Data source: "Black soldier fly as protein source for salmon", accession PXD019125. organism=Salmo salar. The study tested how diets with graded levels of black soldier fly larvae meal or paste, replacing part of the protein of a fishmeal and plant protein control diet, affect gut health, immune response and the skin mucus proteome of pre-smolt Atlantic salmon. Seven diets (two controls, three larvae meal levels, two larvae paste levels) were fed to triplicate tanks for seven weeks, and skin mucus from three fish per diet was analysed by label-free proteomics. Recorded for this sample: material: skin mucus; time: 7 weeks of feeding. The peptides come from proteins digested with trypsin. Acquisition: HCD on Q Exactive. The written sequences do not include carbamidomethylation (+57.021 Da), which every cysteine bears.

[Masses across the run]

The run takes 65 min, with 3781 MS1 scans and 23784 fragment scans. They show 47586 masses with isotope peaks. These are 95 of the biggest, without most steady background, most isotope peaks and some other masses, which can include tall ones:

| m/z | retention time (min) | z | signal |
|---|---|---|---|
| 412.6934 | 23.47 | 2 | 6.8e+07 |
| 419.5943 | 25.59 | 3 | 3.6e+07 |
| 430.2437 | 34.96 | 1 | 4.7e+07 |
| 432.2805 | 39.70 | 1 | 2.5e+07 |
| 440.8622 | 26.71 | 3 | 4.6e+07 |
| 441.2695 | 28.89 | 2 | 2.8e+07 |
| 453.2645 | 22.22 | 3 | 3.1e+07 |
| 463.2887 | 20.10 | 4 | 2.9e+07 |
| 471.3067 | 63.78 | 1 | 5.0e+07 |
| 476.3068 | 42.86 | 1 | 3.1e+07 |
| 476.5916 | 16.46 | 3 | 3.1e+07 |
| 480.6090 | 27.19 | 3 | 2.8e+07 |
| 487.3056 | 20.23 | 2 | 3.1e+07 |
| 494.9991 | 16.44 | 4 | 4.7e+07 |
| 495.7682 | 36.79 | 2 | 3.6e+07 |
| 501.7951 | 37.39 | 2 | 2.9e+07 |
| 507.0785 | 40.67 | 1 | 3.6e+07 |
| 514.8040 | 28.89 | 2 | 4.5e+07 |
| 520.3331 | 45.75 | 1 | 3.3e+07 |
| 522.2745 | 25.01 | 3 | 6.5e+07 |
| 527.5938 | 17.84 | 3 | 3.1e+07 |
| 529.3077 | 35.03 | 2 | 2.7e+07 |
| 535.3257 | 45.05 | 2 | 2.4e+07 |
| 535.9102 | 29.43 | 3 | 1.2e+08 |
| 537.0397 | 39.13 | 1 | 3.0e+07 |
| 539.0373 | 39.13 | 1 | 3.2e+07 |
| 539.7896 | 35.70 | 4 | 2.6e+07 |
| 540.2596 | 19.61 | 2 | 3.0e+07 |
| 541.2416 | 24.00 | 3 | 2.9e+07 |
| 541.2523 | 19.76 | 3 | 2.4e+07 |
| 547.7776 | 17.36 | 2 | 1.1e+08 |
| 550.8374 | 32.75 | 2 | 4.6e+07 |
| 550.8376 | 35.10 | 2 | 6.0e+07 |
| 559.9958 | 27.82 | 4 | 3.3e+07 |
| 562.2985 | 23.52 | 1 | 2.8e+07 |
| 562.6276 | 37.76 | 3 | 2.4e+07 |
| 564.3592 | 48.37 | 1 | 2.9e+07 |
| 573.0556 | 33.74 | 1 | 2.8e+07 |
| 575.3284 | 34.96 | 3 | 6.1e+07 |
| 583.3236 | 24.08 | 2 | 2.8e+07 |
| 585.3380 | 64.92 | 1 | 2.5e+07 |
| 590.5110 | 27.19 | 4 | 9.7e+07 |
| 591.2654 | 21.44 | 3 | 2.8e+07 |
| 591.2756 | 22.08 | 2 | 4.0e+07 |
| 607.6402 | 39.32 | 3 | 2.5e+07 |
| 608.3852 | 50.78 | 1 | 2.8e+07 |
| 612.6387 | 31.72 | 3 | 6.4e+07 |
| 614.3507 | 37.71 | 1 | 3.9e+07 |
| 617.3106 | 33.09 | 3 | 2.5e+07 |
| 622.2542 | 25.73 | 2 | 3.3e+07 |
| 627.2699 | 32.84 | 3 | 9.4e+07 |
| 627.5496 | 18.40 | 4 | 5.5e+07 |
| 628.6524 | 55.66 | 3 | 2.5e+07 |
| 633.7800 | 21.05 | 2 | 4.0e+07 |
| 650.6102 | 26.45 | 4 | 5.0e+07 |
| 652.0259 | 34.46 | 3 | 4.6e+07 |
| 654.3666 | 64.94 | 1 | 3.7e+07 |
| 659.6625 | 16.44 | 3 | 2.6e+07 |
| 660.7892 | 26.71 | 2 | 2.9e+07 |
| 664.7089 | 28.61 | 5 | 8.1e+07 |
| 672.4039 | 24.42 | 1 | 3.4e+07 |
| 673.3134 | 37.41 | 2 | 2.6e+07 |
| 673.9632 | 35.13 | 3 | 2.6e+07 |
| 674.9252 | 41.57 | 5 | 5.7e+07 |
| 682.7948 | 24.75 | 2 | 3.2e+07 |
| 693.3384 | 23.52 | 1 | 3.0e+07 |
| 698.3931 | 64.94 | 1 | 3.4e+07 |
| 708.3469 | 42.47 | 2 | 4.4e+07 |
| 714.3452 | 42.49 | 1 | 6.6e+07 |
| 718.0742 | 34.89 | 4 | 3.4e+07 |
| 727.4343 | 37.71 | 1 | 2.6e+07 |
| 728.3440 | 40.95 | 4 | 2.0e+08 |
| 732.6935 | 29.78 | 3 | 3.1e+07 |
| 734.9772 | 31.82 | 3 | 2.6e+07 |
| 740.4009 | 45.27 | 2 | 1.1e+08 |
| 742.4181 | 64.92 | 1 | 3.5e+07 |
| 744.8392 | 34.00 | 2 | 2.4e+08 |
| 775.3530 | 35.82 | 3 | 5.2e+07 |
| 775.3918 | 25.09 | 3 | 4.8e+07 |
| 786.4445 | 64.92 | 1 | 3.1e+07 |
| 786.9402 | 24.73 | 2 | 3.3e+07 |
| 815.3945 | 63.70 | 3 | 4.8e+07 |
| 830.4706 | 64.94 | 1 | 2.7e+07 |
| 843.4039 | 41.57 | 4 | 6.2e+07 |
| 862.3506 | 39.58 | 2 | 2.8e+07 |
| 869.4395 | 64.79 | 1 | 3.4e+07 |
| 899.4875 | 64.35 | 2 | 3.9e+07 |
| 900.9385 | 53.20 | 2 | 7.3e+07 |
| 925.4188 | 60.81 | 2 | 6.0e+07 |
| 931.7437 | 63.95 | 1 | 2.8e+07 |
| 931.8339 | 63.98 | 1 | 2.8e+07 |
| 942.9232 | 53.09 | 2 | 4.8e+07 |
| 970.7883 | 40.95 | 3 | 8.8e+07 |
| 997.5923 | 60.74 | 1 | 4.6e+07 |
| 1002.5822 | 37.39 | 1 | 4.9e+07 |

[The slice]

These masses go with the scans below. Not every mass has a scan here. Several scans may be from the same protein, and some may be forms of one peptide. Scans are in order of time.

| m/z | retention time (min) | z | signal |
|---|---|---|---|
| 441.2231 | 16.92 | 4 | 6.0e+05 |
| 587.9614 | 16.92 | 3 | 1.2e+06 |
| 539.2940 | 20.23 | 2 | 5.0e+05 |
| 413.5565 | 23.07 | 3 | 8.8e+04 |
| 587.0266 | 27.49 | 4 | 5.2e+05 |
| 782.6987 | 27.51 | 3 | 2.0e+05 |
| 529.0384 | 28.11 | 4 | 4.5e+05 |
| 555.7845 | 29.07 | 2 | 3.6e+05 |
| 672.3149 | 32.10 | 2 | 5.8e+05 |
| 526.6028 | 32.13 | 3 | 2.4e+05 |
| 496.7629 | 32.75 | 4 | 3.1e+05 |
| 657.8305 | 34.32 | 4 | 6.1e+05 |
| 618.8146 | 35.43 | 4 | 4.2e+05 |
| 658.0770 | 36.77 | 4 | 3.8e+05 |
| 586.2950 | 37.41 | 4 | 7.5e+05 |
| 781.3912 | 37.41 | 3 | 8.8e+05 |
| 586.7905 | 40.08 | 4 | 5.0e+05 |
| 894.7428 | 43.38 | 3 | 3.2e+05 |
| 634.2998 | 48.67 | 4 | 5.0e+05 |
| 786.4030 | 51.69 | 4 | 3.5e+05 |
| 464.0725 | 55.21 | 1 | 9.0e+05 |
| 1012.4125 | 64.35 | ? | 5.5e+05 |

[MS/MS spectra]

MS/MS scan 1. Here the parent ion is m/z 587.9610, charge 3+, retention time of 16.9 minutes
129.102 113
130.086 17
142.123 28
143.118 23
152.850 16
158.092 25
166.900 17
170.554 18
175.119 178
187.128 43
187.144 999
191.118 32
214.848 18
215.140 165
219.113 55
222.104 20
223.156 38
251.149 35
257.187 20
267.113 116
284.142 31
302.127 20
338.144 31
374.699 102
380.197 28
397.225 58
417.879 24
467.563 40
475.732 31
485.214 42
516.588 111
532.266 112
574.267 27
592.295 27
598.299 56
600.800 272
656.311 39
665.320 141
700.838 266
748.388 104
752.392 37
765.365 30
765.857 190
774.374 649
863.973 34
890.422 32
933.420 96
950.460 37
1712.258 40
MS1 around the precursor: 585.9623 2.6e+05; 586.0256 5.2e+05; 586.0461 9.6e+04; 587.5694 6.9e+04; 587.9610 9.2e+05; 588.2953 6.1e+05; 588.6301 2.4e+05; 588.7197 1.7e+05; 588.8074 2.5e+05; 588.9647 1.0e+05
Proposed sequence: TIFAEHISDECKRR, probability 0.70; else TIFAEHLSDECKRR, probability 0.25
Leucine and isoleucine cannot be told apart here.
Protein: Large ribosomal subunit protein uL3 (RL3, B5X8D6)
Assignments (top candidate):
mz,ion
187.14,a2
774.37,y12++
600.80,y9++
700.84,y11++
765.86,y12-NH3++
175.12,y1
215.14,b2
665.32,y10++
532.27,y8++
516.59,y12+++
748.39,y5
374.70,y5++
933.42,y7-NH3
219.11,internal FA
485.21,internal FAEH
467.56,y11+++
656.31,y10-H2O++
223.16,internal HI-CO
950.46,y7
251.15,internal HI
191.12,internal FA-CO
338.14,internal AEH
475.73,y7++
765.37,y12-H2O++
592.30,y9-NH3++
158.09,y1-NH3

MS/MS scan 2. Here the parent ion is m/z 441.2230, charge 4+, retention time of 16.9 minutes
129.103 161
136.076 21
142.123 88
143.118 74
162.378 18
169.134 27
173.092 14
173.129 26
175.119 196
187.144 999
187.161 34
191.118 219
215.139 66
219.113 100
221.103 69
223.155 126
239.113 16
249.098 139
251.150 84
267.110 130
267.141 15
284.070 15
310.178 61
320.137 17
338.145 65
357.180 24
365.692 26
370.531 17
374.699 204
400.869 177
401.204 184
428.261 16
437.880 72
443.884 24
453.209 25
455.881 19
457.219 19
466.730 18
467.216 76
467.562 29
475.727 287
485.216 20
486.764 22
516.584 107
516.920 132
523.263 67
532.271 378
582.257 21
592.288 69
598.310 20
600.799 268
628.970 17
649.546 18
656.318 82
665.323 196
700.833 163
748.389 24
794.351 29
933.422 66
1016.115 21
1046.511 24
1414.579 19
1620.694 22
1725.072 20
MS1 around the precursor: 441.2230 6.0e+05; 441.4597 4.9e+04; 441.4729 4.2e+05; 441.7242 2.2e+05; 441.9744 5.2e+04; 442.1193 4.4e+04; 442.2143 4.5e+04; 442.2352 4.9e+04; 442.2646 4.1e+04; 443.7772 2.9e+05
Proposed sequence: TIFAEHISDECKRR, probability 0.70; else TIFAEHLSDECKRR, probability 0.25
Leucine and isoleucine cannot be told apart here.
Protein: Large ribosomal subunit protein uL3 (RL3, B5X8D6)
Assignments (top candidate):
mz,ion
187.14,a2
532.27,y8++
475.73,y7++
600.80,y9++
191.12,internal FA-CO
374.70,y5++
665.32,y10++
175.12,y1
401.20,y9+++ iso1
400.87,y9+++
700.83,y11++
249.10,internal EH-H2O
516.92,y12+++ iso1
267.11,internal EH
223.16,internal HI-CO
516.58,y12+++
219.11,internal FA
251.15,internal HI
656.32,y10-H2O++
467.22,y7-NH3++
592.29,y9-NH3++
523.26,y8-H2O++
215.14,b2
933.42,y7-NH3
338.15,internal AEH
310.18,y4++
467.56,y11+++
365.69,y5-H2O++
453.21,internal HISD
1046.51,y8-NH3
748.39,y5
443.88,y10+++
485.22,internal FAEH
320.14,internal AEH-H2O
239.11,internal EH-CO

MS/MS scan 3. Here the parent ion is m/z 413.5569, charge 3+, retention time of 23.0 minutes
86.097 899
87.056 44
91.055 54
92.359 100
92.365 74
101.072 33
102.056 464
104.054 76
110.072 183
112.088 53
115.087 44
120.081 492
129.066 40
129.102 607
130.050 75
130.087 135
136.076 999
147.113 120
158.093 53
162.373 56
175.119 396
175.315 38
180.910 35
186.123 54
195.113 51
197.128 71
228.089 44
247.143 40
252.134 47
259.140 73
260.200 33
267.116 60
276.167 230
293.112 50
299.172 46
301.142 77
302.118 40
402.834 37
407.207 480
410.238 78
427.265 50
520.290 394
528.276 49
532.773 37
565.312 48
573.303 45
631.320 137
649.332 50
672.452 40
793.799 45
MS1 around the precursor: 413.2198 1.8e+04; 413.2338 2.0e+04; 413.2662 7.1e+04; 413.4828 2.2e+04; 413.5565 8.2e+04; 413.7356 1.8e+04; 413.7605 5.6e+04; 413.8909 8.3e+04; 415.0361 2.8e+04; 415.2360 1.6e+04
Proposed sequence: KLGQYEIMTR, probability 0.99
Protein: Inter-alpha-trypsin inhibitor heavy chain H3 (LOC106582936, A0A1S3P3C3)
Assignments:
mz,ion
136.08,imm. Y
86.10,imm. L/I
407.21,y3
102.06,imm. E
175.12,y1
520.29,y4
276.17,y2
631.32,y5-H2O
410.24,b4-NH3
104.05,imm. M
259.14,y2-NH3
158.09,y1-NH3
112.09,imm. R-NH3
427.27,b4
293.11,internal YE
649.33,y5
252.13,y4-NH3++
299.17,internal LGQ
573.30,b5-NH3
532.77,b9++
101.07,imm. Q

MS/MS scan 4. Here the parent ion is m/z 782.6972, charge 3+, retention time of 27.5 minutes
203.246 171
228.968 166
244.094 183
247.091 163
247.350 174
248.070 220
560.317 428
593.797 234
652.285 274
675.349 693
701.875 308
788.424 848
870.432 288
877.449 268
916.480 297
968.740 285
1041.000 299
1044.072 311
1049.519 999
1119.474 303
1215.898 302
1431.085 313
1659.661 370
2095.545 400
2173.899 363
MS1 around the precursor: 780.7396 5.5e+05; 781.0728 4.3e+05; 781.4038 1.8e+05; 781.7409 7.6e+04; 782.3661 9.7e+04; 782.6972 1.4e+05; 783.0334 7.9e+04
Proposed sequence: SCSQEERLEFYQLDQKER selected as M+1, probability 0.90
Protein: Phosphomannomutase (pmm2, B5DFW8)
Assignments:
mz,ion
1049.52,y16++
788.42,y6
675.35,y5
560.32,y4
1119.47,b9
1041.00,y16-NH3++
916.48,y7
877.45,y13++
248.07,b2
244.09,internal DQ

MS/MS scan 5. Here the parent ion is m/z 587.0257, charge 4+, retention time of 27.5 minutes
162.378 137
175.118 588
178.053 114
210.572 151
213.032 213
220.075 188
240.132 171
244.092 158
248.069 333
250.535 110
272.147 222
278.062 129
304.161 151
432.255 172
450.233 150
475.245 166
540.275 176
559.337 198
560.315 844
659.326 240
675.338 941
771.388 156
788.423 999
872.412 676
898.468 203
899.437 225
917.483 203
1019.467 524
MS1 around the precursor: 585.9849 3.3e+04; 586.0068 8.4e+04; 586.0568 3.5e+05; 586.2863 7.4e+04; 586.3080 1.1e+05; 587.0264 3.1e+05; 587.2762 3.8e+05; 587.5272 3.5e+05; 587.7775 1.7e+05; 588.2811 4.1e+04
Proposed sequence: SCSQEERLEFYQLDQKER, probability 0.90
Protein: Phosphomannomutase (pmm2, B5DFW8)
Assignments:
mz,ion
788.42,y6
675.34,y5
560.32,y4
175.12,y1
248.07,b2
272.15,y4-NH3++
898.47,y7-H2O
220.08,a2
540.28,y8++
432.26,y3
244.09,internal DQ
304.16,y2
450.23,y7-NH3++

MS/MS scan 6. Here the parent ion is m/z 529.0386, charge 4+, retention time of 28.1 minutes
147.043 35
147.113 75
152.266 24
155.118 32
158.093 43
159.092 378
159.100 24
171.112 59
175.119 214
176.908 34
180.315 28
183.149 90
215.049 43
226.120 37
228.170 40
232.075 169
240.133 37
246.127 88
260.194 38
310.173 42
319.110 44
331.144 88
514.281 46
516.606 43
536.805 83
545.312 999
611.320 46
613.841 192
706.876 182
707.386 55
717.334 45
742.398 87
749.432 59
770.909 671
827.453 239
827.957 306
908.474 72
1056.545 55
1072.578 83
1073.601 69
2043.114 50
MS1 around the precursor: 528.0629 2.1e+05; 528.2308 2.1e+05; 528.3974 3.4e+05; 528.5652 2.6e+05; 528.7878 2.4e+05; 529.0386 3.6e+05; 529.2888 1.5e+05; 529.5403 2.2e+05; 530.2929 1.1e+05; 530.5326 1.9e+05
Proposed sequence: KVACIGAWHPSRVAFSVAR selected as M+1, probability 0.99
Protein: Large ribosomal subunit protein uL3 (RL3, B5X8D6)
Assignments:
mz,ion
545.31,y10++
770.91,y14++
159.09,imm. W
827.96,y15++ iso1
827.45,y15++
175.12,y1
613.84,y11++
706.88,y12++
232.08,internal AC
331.14,internal VAC
742.40,y13++
749.43,y7
171.11,internal VA
158.09,y1-NH3
228.17,b2

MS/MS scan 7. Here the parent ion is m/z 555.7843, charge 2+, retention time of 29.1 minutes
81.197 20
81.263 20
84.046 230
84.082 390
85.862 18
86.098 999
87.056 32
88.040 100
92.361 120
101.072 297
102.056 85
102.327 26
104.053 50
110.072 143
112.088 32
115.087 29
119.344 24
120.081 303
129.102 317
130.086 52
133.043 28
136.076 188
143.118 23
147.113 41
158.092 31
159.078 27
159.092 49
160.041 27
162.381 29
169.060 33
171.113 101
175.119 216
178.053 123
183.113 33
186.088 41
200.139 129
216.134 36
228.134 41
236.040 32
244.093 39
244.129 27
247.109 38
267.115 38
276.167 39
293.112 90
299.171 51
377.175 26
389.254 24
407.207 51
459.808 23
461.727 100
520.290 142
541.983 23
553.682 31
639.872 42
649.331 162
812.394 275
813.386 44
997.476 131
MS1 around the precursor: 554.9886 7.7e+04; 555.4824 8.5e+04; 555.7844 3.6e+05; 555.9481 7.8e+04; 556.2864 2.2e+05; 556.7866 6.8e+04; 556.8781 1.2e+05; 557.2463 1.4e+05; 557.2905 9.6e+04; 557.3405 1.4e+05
Against scan 3, this peptide measures about 128.09 Da lighter. Recurring here: scan 3's y1, y2, y3, y4 and y5. Shifted by that mass: that scan's b4 to 299.17 (b3 here).
Proposed sequence: LGQYEIMTR, probability 0.99
Protein: Inter-alpha-trypsin inhibitor heavy chain H3 (LOC106582936, A0A1S3P3C3)
Assignments:
mz,ion
86.10,imm. L/I
101.07,imm. Q
812.39,y6
84.05,imm. E-H2O
175.12,y1
136.08,imm. Y
649.33,y5
520.29,y4
997.48,y8
171.11,b2
461.73,y7-H2O++
293.11,internal YE
102.06,imm. E
407.21,y3
299.17,b3
104.05,imm. M
186.09,internal GQ
276.17,y2
112.09,imm. R-NH3
158.09,y1-NH3
143.12,a2

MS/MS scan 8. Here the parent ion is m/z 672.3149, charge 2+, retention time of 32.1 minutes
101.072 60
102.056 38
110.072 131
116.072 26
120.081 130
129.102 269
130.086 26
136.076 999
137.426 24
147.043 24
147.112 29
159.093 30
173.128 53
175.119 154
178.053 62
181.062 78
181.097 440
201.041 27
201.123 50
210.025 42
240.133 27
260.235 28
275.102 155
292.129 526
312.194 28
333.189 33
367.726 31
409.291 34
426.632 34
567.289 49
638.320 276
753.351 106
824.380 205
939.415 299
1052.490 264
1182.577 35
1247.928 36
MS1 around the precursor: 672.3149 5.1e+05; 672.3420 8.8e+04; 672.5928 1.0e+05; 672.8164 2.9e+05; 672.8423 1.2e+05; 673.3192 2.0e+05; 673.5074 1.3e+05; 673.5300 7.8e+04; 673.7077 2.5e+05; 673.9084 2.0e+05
Proposed sequence: YQIDADASFSAR, probability 0.99
Protein: Non-selective voltage-gated ion channel VDAC1 (VDAC1, B5X4Q7)
Assignments:
mz,ion
136.08,imm. Y
292.13,b2
939.42,y9
638.32,y6
1052.49,y10
824.38,y8
275.10,b2-NH3
175.12,y1
120.08,imm. F
753.35,y7
101.07,imm. Q
567.29,y5
333.19,y3

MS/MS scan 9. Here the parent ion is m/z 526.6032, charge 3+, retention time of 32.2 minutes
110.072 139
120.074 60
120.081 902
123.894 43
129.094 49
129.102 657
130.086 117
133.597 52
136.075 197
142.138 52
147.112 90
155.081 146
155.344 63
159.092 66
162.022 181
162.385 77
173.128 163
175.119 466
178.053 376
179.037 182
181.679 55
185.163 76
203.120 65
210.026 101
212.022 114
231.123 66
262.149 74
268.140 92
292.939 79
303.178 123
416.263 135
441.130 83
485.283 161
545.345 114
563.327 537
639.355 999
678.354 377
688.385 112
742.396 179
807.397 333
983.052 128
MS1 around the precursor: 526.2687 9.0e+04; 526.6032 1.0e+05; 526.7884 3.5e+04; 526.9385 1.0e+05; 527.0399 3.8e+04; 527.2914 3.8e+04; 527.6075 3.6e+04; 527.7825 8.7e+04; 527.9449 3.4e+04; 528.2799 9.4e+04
Proposed sequence: QRVTPGMEDFLQR selected as M+1, probability 0.99
Protein: Phosphomannomutase (pmm2, B5DFW8)
Assignments:
mz,ion
639.36,b6
120.08,imm. F
563.33,y4
175.12,y1
678.35,y5
807.40,y6
485.28,b4
155.08,internal PG
416.26,y3
303.18,y2
268.14,b2-NH3

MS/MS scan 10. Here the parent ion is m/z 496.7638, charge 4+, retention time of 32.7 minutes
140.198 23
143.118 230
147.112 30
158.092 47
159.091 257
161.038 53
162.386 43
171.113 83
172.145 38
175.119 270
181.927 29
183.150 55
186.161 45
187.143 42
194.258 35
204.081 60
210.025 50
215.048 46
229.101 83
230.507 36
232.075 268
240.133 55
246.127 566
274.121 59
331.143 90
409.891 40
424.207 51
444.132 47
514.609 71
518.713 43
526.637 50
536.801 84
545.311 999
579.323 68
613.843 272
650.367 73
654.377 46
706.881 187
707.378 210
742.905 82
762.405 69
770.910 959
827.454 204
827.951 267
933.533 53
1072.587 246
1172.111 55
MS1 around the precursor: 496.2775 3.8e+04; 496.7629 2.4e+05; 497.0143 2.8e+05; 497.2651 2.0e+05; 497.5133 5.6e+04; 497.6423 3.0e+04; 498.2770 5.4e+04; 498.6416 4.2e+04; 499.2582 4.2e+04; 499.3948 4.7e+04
Proposed sequence: VACIGAWHPSRVAFSVAR, probability 0.99
Protein: Large ribosomal subunit protein uL3 (RL3, B5X8D6)
Assignments:
mz,ion
545.31,y10++
770.91,y14++
246.13,internal CI-CO
613.84,y11++
175.12,y1
232.08,internal AC
827.95,y15++ iso1
159.09,imm. W
1072.59,y10-NH3
143.12,a2
707.38,y12++ iso1
827.45,y15++
706.88,y12++
331.14,b3
536.80,y10-NH3++
171.11,b2
650.37,y6
762.41,y14-NH3++
579.32,y5
204.08,internal AC-CO
274.12,internal CI
158.09,y1-NH3

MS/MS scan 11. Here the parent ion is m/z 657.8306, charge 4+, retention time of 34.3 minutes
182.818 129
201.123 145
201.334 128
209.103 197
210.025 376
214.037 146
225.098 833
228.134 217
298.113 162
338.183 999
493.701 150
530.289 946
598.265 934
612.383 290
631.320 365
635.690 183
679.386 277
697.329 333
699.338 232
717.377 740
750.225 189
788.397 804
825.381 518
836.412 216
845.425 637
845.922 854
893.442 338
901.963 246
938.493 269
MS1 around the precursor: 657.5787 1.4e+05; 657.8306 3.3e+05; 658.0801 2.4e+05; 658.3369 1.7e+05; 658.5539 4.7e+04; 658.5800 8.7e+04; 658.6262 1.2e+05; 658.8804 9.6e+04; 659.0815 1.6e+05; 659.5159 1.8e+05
Proposed sequence: SHLMEVQLNGGSISDKVDWARER selected as M+1, probability 0.90
Protein: Large ribosomal subunit protein uL3 (RL3, B5X8D6)
Assignments:
mz,ion
338.18,b3
530.29,y8++
598.27,b5
845.92,y15++ iso1
225.10,b2
788.40,y14++
717.38,y5
845.43,y15++
825.38,b7
631.32,y10++
893.44,y16-NH3++
697.33,b6
901.96,y16++
228.13,internal VQ
836.41,y15-H2O++
201.12,internal SI

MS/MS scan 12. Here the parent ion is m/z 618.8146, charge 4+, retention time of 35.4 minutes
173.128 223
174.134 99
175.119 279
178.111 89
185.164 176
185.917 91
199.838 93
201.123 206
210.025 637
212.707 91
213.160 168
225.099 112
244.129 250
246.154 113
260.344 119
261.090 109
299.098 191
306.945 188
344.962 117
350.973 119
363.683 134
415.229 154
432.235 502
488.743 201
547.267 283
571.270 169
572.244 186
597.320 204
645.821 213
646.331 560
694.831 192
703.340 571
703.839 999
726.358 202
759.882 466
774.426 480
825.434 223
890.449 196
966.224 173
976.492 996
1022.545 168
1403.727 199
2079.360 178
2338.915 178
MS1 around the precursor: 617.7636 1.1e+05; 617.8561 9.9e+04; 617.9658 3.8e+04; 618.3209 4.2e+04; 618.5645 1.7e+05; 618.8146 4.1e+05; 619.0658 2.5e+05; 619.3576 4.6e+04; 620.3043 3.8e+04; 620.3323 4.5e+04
Proposed sequence: KSHLMEVQLN[Deamidated]GGSISDKVDWAR selected as M+1, probability 0.90
Protein: Large ribosomal subunit protein uL3 (RL3, B5X8D6)
Assignments:
mz,ion
703.84,y13++ iso1
976.49,y8
703.34,y13++
646.33,y5
432.24,y3
774.43,y6
759.88,y14++
547.27,y4
175.12,y1
244.13,internal DK
173.13,internal SI-CO
825.43,b7
645.82,y12++
201.12,internal SI
597.32,b5
726.36,b6
488.74,y8++
694.83,y13-NH3++
363.68,b6++
246.15,y2
225.10,internal SH
261.09,internal ME

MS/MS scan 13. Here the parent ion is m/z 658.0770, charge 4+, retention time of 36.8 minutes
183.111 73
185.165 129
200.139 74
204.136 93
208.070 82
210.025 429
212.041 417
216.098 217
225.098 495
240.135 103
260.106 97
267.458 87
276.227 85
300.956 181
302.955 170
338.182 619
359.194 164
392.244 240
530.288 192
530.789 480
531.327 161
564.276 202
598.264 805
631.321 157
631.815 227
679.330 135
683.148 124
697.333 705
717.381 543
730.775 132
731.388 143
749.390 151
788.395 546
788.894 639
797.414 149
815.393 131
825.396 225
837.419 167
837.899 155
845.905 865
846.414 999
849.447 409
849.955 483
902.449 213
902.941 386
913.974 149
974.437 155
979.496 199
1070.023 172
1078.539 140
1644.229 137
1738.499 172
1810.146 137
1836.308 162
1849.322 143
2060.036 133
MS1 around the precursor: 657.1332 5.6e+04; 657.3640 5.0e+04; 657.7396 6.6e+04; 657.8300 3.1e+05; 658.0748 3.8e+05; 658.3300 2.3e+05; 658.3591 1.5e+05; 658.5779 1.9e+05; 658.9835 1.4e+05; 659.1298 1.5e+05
Proposed sequence: SHLMEVQLN[Deamidated]GGSISDKVDWARER selected as M+1, probability 0.90
Protein: Large ribosomal subunit protein uL3 (RL3, B5X8D6)
Assignments:
mz,ion
845.91,y15++
598.26,b5
697.33,b6
788.89,y14++ iso1
338.18,b3
788.40,y14++
717.38,y5
225.10,b2
530.79,y8++ iso1
825.40,b7
902.45,y16++
564.28,y15+++
530.29,y8++
359.19,y5++
631.32,y10++
731.39,y12++
679.33,b6-H2O
815.39,y6-NH3

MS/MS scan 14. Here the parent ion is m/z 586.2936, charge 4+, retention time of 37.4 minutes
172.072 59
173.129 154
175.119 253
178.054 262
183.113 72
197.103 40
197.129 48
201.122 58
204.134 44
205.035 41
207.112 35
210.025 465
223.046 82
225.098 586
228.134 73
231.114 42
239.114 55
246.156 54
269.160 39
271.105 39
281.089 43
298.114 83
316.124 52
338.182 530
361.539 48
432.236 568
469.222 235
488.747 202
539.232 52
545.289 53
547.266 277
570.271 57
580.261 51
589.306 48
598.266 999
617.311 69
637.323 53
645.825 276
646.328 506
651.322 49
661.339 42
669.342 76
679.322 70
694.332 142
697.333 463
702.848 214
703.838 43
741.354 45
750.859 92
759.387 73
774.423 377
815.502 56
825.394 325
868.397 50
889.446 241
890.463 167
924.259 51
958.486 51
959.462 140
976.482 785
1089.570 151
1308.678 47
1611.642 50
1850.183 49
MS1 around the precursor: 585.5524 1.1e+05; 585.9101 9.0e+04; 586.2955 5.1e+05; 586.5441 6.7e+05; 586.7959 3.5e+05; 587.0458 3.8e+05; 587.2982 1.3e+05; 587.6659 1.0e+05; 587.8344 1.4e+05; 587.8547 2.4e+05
Proposed sequence: SHLMEVQLNGGSISDKVDWAR, probability 0.99
Protein: Large ribosomal subunit protein uL3 (RL3, B5X8D6)
Assignments:
mz,ion
598.27,b5
976.48,y8
225.10,b2
432.24,y3
338.18,b3
646.33,y5
697.33,b6
774.42,y6
825.39,b7
547.27,y4
645.83,y12++
175.12,y1
889.45,y7
469.22,b4
702.85,y13++
488.75,y8++
173.13,internal SI-CO
1089.57,y9
694.33,y13-NH3++
959.46,y8-NH3
669.34,a6
228.13,internal VQ
759.39,y14++
183.11,internal SI-H2O
679.32,b6-H2O
617.31,y11++
172.07,internal NG
201.12,internal SI
570.27,a5
246.16,y2
545.29,y9++
316.12,internal NGGS
580.26,b5-H2O
197.10,a2

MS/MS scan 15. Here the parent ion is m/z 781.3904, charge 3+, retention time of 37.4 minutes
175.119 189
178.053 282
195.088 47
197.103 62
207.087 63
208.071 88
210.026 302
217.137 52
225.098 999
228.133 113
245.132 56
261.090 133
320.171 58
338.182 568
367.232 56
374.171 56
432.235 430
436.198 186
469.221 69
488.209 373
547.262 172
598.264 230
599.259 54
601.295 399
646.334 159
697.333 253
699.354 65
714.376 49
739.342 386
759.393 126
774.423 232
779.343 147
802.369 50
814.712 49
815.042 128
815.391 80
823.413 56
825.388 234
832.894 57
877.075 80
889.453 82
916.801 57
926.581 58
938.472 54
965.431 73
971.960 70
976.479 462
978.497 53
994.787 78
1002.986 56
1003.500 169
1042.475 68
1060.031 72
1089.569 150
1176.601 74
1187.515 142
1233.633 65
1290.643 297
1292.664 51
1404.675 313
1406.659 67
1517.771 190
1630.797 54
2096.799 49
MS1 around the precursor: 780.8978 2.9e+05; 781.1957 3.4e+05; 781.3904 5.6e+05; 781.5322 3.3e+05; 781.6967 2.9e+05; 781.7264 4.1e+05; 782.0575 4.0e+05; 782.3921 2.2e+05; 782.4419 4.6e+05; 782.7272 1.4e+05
Same neutral mass as scan 14, in a different charge state and at about the same time. Shared peaks include scan 14's y3, y4, y5, y6, y7, y8, y9 and y14++.
Proposed sequence: SHLMEVQLNGGSISDKVDWAR, probability 0.99
Protein: Large ribosomal subunit protein uL3 (RL3, B5X8D6)
Assignments:
mz,ion
225.10,b2
338.18,b3
976.48,y8
432.24,y3
1404.68,y13
1290.64,y12
697.33,b6
825.39,b7
774.42,y6
598.26,b5
1517.77,y14
175.12,y1
547.26,y4
646.33,y5
1089.57,y9
261.09,internal ME
759.39,y14++
228.13,internal VQ
889.45,y7
1176.60,y10
469.22,b4
1233.63,y11
207.09,b2-H2O
197.10,a2
320.17,b3-H2O
245.13,internal LM
374.17,internal LME
823.41,y15++
1002.99,y18++
938.47,b8
217.14,internal LM-CO

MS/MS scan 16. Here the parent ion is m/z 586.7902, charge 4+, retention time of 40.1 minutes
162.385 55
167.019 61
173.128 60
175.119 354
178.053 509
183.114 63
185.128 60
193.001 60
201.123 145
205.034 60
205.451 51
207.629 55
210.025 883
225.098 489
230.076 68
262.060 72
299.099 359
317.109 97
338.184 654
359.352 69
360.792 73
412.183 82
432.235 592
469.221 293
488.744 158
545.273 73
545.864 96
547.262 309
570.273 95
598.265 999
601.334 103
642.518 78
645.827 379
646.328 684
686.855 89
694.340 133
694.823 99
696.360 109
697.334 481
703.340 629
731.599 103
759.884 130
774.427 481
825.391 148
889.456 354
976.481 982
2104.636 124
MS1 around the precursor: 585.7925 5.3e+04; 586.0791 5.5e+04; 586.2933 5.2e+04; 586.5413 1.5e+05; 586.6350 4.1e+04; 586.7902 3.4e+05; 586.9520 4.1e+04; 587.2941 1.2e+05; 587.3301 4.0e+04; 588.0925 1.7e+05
Proposed sequence: SHLMEVQLN[Deamidated]GGSISDKVDWAR selected as M+1, probability 0.90
Protein: Large ribosomal subunit protein uL3 (RL3, B5X8D6)
Assignments:
mz,ion
598.27,b5
976.48,y8
646.33,y5
338.18,b3
703.34,y13++
432.24,y3
225.10,b2
774.43,y6
697.33,b6
645.83,y12++
889.46,y7
175.12,y1
547.26,y4
469.22,b4
488.74,y8++
825.39,b7
201.12,internal SI
694.34,y13-H2O++
759.88,y14++
694.82,y13-NH3++
317.11,internal N[Deamidated]GGS
570.27,a5
230.08,internal N[Deamidated]GG
183.11,internal SI-H2O
173.13,internal SI-CO

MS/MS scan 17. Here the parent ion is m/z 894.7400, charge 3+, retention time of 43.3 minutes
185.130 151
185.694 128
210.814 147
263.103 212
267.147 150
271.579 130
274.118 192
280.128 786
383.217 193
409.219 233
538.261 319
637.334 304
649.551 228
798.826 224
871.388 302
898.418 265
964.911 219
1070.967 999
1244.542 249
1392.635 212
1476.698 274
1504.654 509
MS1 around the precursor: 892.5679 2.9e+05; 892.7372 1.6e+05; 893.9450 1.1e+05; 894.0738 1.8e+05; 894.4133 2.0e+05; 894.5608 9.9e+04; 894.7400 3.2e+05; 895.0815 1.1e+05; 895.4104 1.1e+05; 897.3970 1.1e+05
Proposed sequence: TIGHEVTCPEDTQRICQDLFFN selected as M+2, probability 0.85
Protein: Phosphomannomutase (pmm2, B5DFW8)
Assignments:
mz,ion
1070.97,b18++
280.13,y2
538.26,b5
637.33,b6
898.42,b8
409.22,b4
263.10,y2-NH3

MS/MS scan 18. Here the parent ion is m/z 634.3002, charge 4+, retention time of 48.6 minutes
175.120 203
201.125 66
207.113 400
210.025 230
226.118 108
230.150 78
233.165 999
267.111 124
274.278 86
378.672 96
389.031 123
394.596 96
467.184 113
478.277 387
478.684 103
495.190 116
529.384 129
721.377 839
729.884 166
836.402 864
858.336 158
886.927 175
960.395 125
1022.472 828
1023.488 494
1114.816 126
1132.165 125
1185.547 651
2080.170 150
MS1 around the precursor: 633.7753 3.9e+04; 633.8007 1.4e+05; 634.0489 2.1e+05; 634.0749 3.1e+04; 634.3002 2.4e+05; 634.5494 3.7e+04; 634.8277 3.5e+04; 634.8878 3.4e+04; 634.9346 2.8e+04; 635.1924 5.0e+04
Proposed sequence: FISFEHGGQDTKYWDGWFGVR selected as M+2, probability 0.90
Protein: F-box only protein 2 (fbxo2, A0A1S3P4B5)
Assignments:
mz,ion
233.17,a2
836.40,y7
721.38,y6
1185.55,y9
478.28,y4
175.12,y1
230.15,internal TK
201.13,internal IS

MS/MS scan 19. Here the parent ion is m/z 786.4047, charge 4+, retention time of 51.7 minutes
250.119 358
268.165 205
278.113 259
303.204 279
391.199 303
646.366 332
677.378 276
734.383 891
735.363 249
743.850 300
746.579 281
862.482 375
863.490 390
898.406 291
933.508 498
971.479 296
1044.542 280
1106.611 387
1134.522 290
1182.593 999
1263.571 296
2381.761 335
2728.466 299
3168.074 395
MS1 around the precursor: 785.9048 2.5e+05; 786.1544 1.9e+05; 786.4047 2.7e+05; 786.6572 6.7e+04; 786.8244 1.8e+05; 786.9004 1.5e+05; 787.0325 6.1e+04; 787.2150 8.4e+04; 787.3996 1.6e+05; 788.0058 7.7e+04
Proposed sequence: SITPLGGFVHYGEVTNDFVMLKGCTIGVK selected as M+3, probability 0.55
Protein: Large ribosomal subunit protein uL3 (RL3, B5X8D6), if the peptide is right
Assignments:
mz,ion
734.38,y7
863.49,y8 iso1
1106.61,y10
862.48,y8
303.20,y3
677.38,y6
268.17,internal PLG

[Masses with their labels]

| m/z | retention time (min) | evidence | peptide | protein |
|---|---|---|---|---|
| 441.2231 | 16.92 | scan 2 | TIFAEHISDECKRR (I or L uncertain) | RL3 |
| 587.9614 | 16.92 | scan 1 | TIFAEHISDECKRR (I or L uncertain) | RL3 |
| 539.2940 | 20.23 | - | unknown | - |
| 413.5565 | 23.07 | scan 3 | KLGQYEIMTR | Inter-alpha-trypsin inhibitor heavy chain H3 (A0A1S3P3C3) |
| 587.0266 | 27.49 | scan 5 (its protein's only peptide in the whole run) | SCSQEERLEFYQLDQKER | pmm2 (rests on one peptide) |
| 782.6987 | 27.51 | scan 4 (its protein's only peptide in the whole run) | SCSQEERLEFYQLDQKER selected as M+1 | pmm2 (rests on one peptide) |
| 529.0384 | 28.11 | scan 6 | KVACIGAWHPSRVAFSVAR selected as M+1 | RL3 |
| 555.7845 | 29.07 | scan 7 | LGQYEIMTR | Inter-alpha-trypsin inhibitor heavy chain H3 (A0A1S3P3C3) |
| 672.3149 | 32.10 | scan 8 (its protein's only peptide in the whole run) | YQIDADASFSAR | VDAC1 (rests on one peptide) |
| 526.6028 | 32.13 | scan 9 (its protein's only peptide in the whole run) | QRVTPGMEDFLQR selected as M+1 | pmm2 (rests on one peptide) |
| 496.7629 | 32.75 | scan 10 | VACIGAWHPSRVAFSVAR | RL3 |
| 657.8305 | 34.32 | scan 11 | SHLMEVQLNGGSISDKVDWARER selected as M+1 | RL3 |
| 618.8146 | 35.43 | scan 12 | KSHLMEVQLN[Deamidated]GGSISDKVDWAR selected as M+1 | RL3 |
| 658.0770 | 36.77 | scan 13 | SHLMEVQLN[Deamidated]GGSISDKVDWARER selected as M+1 | RL3 |
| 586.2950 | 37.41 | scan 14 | SHLMEVQLNGGSISDKVDWAR | RL3 |
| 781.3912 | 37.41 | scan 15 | SHLMEVQLNGGSISDKVDWAR | RL3 |
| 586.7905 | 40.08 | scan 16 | SHLMEVQLN[Deamidated]GGSISDKVDWAR selected as M+1 | RL3 |
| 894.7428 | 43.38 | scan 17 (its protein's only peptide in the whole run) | TIGHEVTCPEDTQRICQDLFFN selected as M+2 | pmm2 (rests on one peptide) |
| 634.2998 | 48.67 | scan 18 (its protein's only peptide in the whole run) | FISFEHGGQDTKYWDGWFGVR selected as M+2 | fbxo2 (rests on one peptide) |
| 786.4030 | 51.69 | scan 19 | SITPLGGFVHYGEVTNDFVMLKGCTIGVK selected as M+3 (uncertain) | RL3, if the peptide is right |
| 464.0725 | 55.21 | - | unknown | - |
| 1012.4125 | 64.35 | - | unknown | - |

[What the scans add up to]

- Scans 1, 2, 6, 10, 11, 12, 13, 14, 15 and 16: 6 peptides of Large ribosomal subunit protein uL3 (RL3, B5X8D6). These scans cover residues 104-117, 177-200 and 250-268 of its 403 residues. Scan 19 may belong here too.
- Scans 3 and 7: 2 peptides of Inter-alpha-trypsin inhibitor heavy chain H3 (LOC106582936, A0A1S3P3C3). These scans cover residues 173-182 of its 920 residues.
- Scans 4, 5, 9 and 17: 3 peptides of Phosphomannomutase (pmm2, B5DFW8). These scans cover residues 24-36, 137-154 and 228-249 of its 249 residues.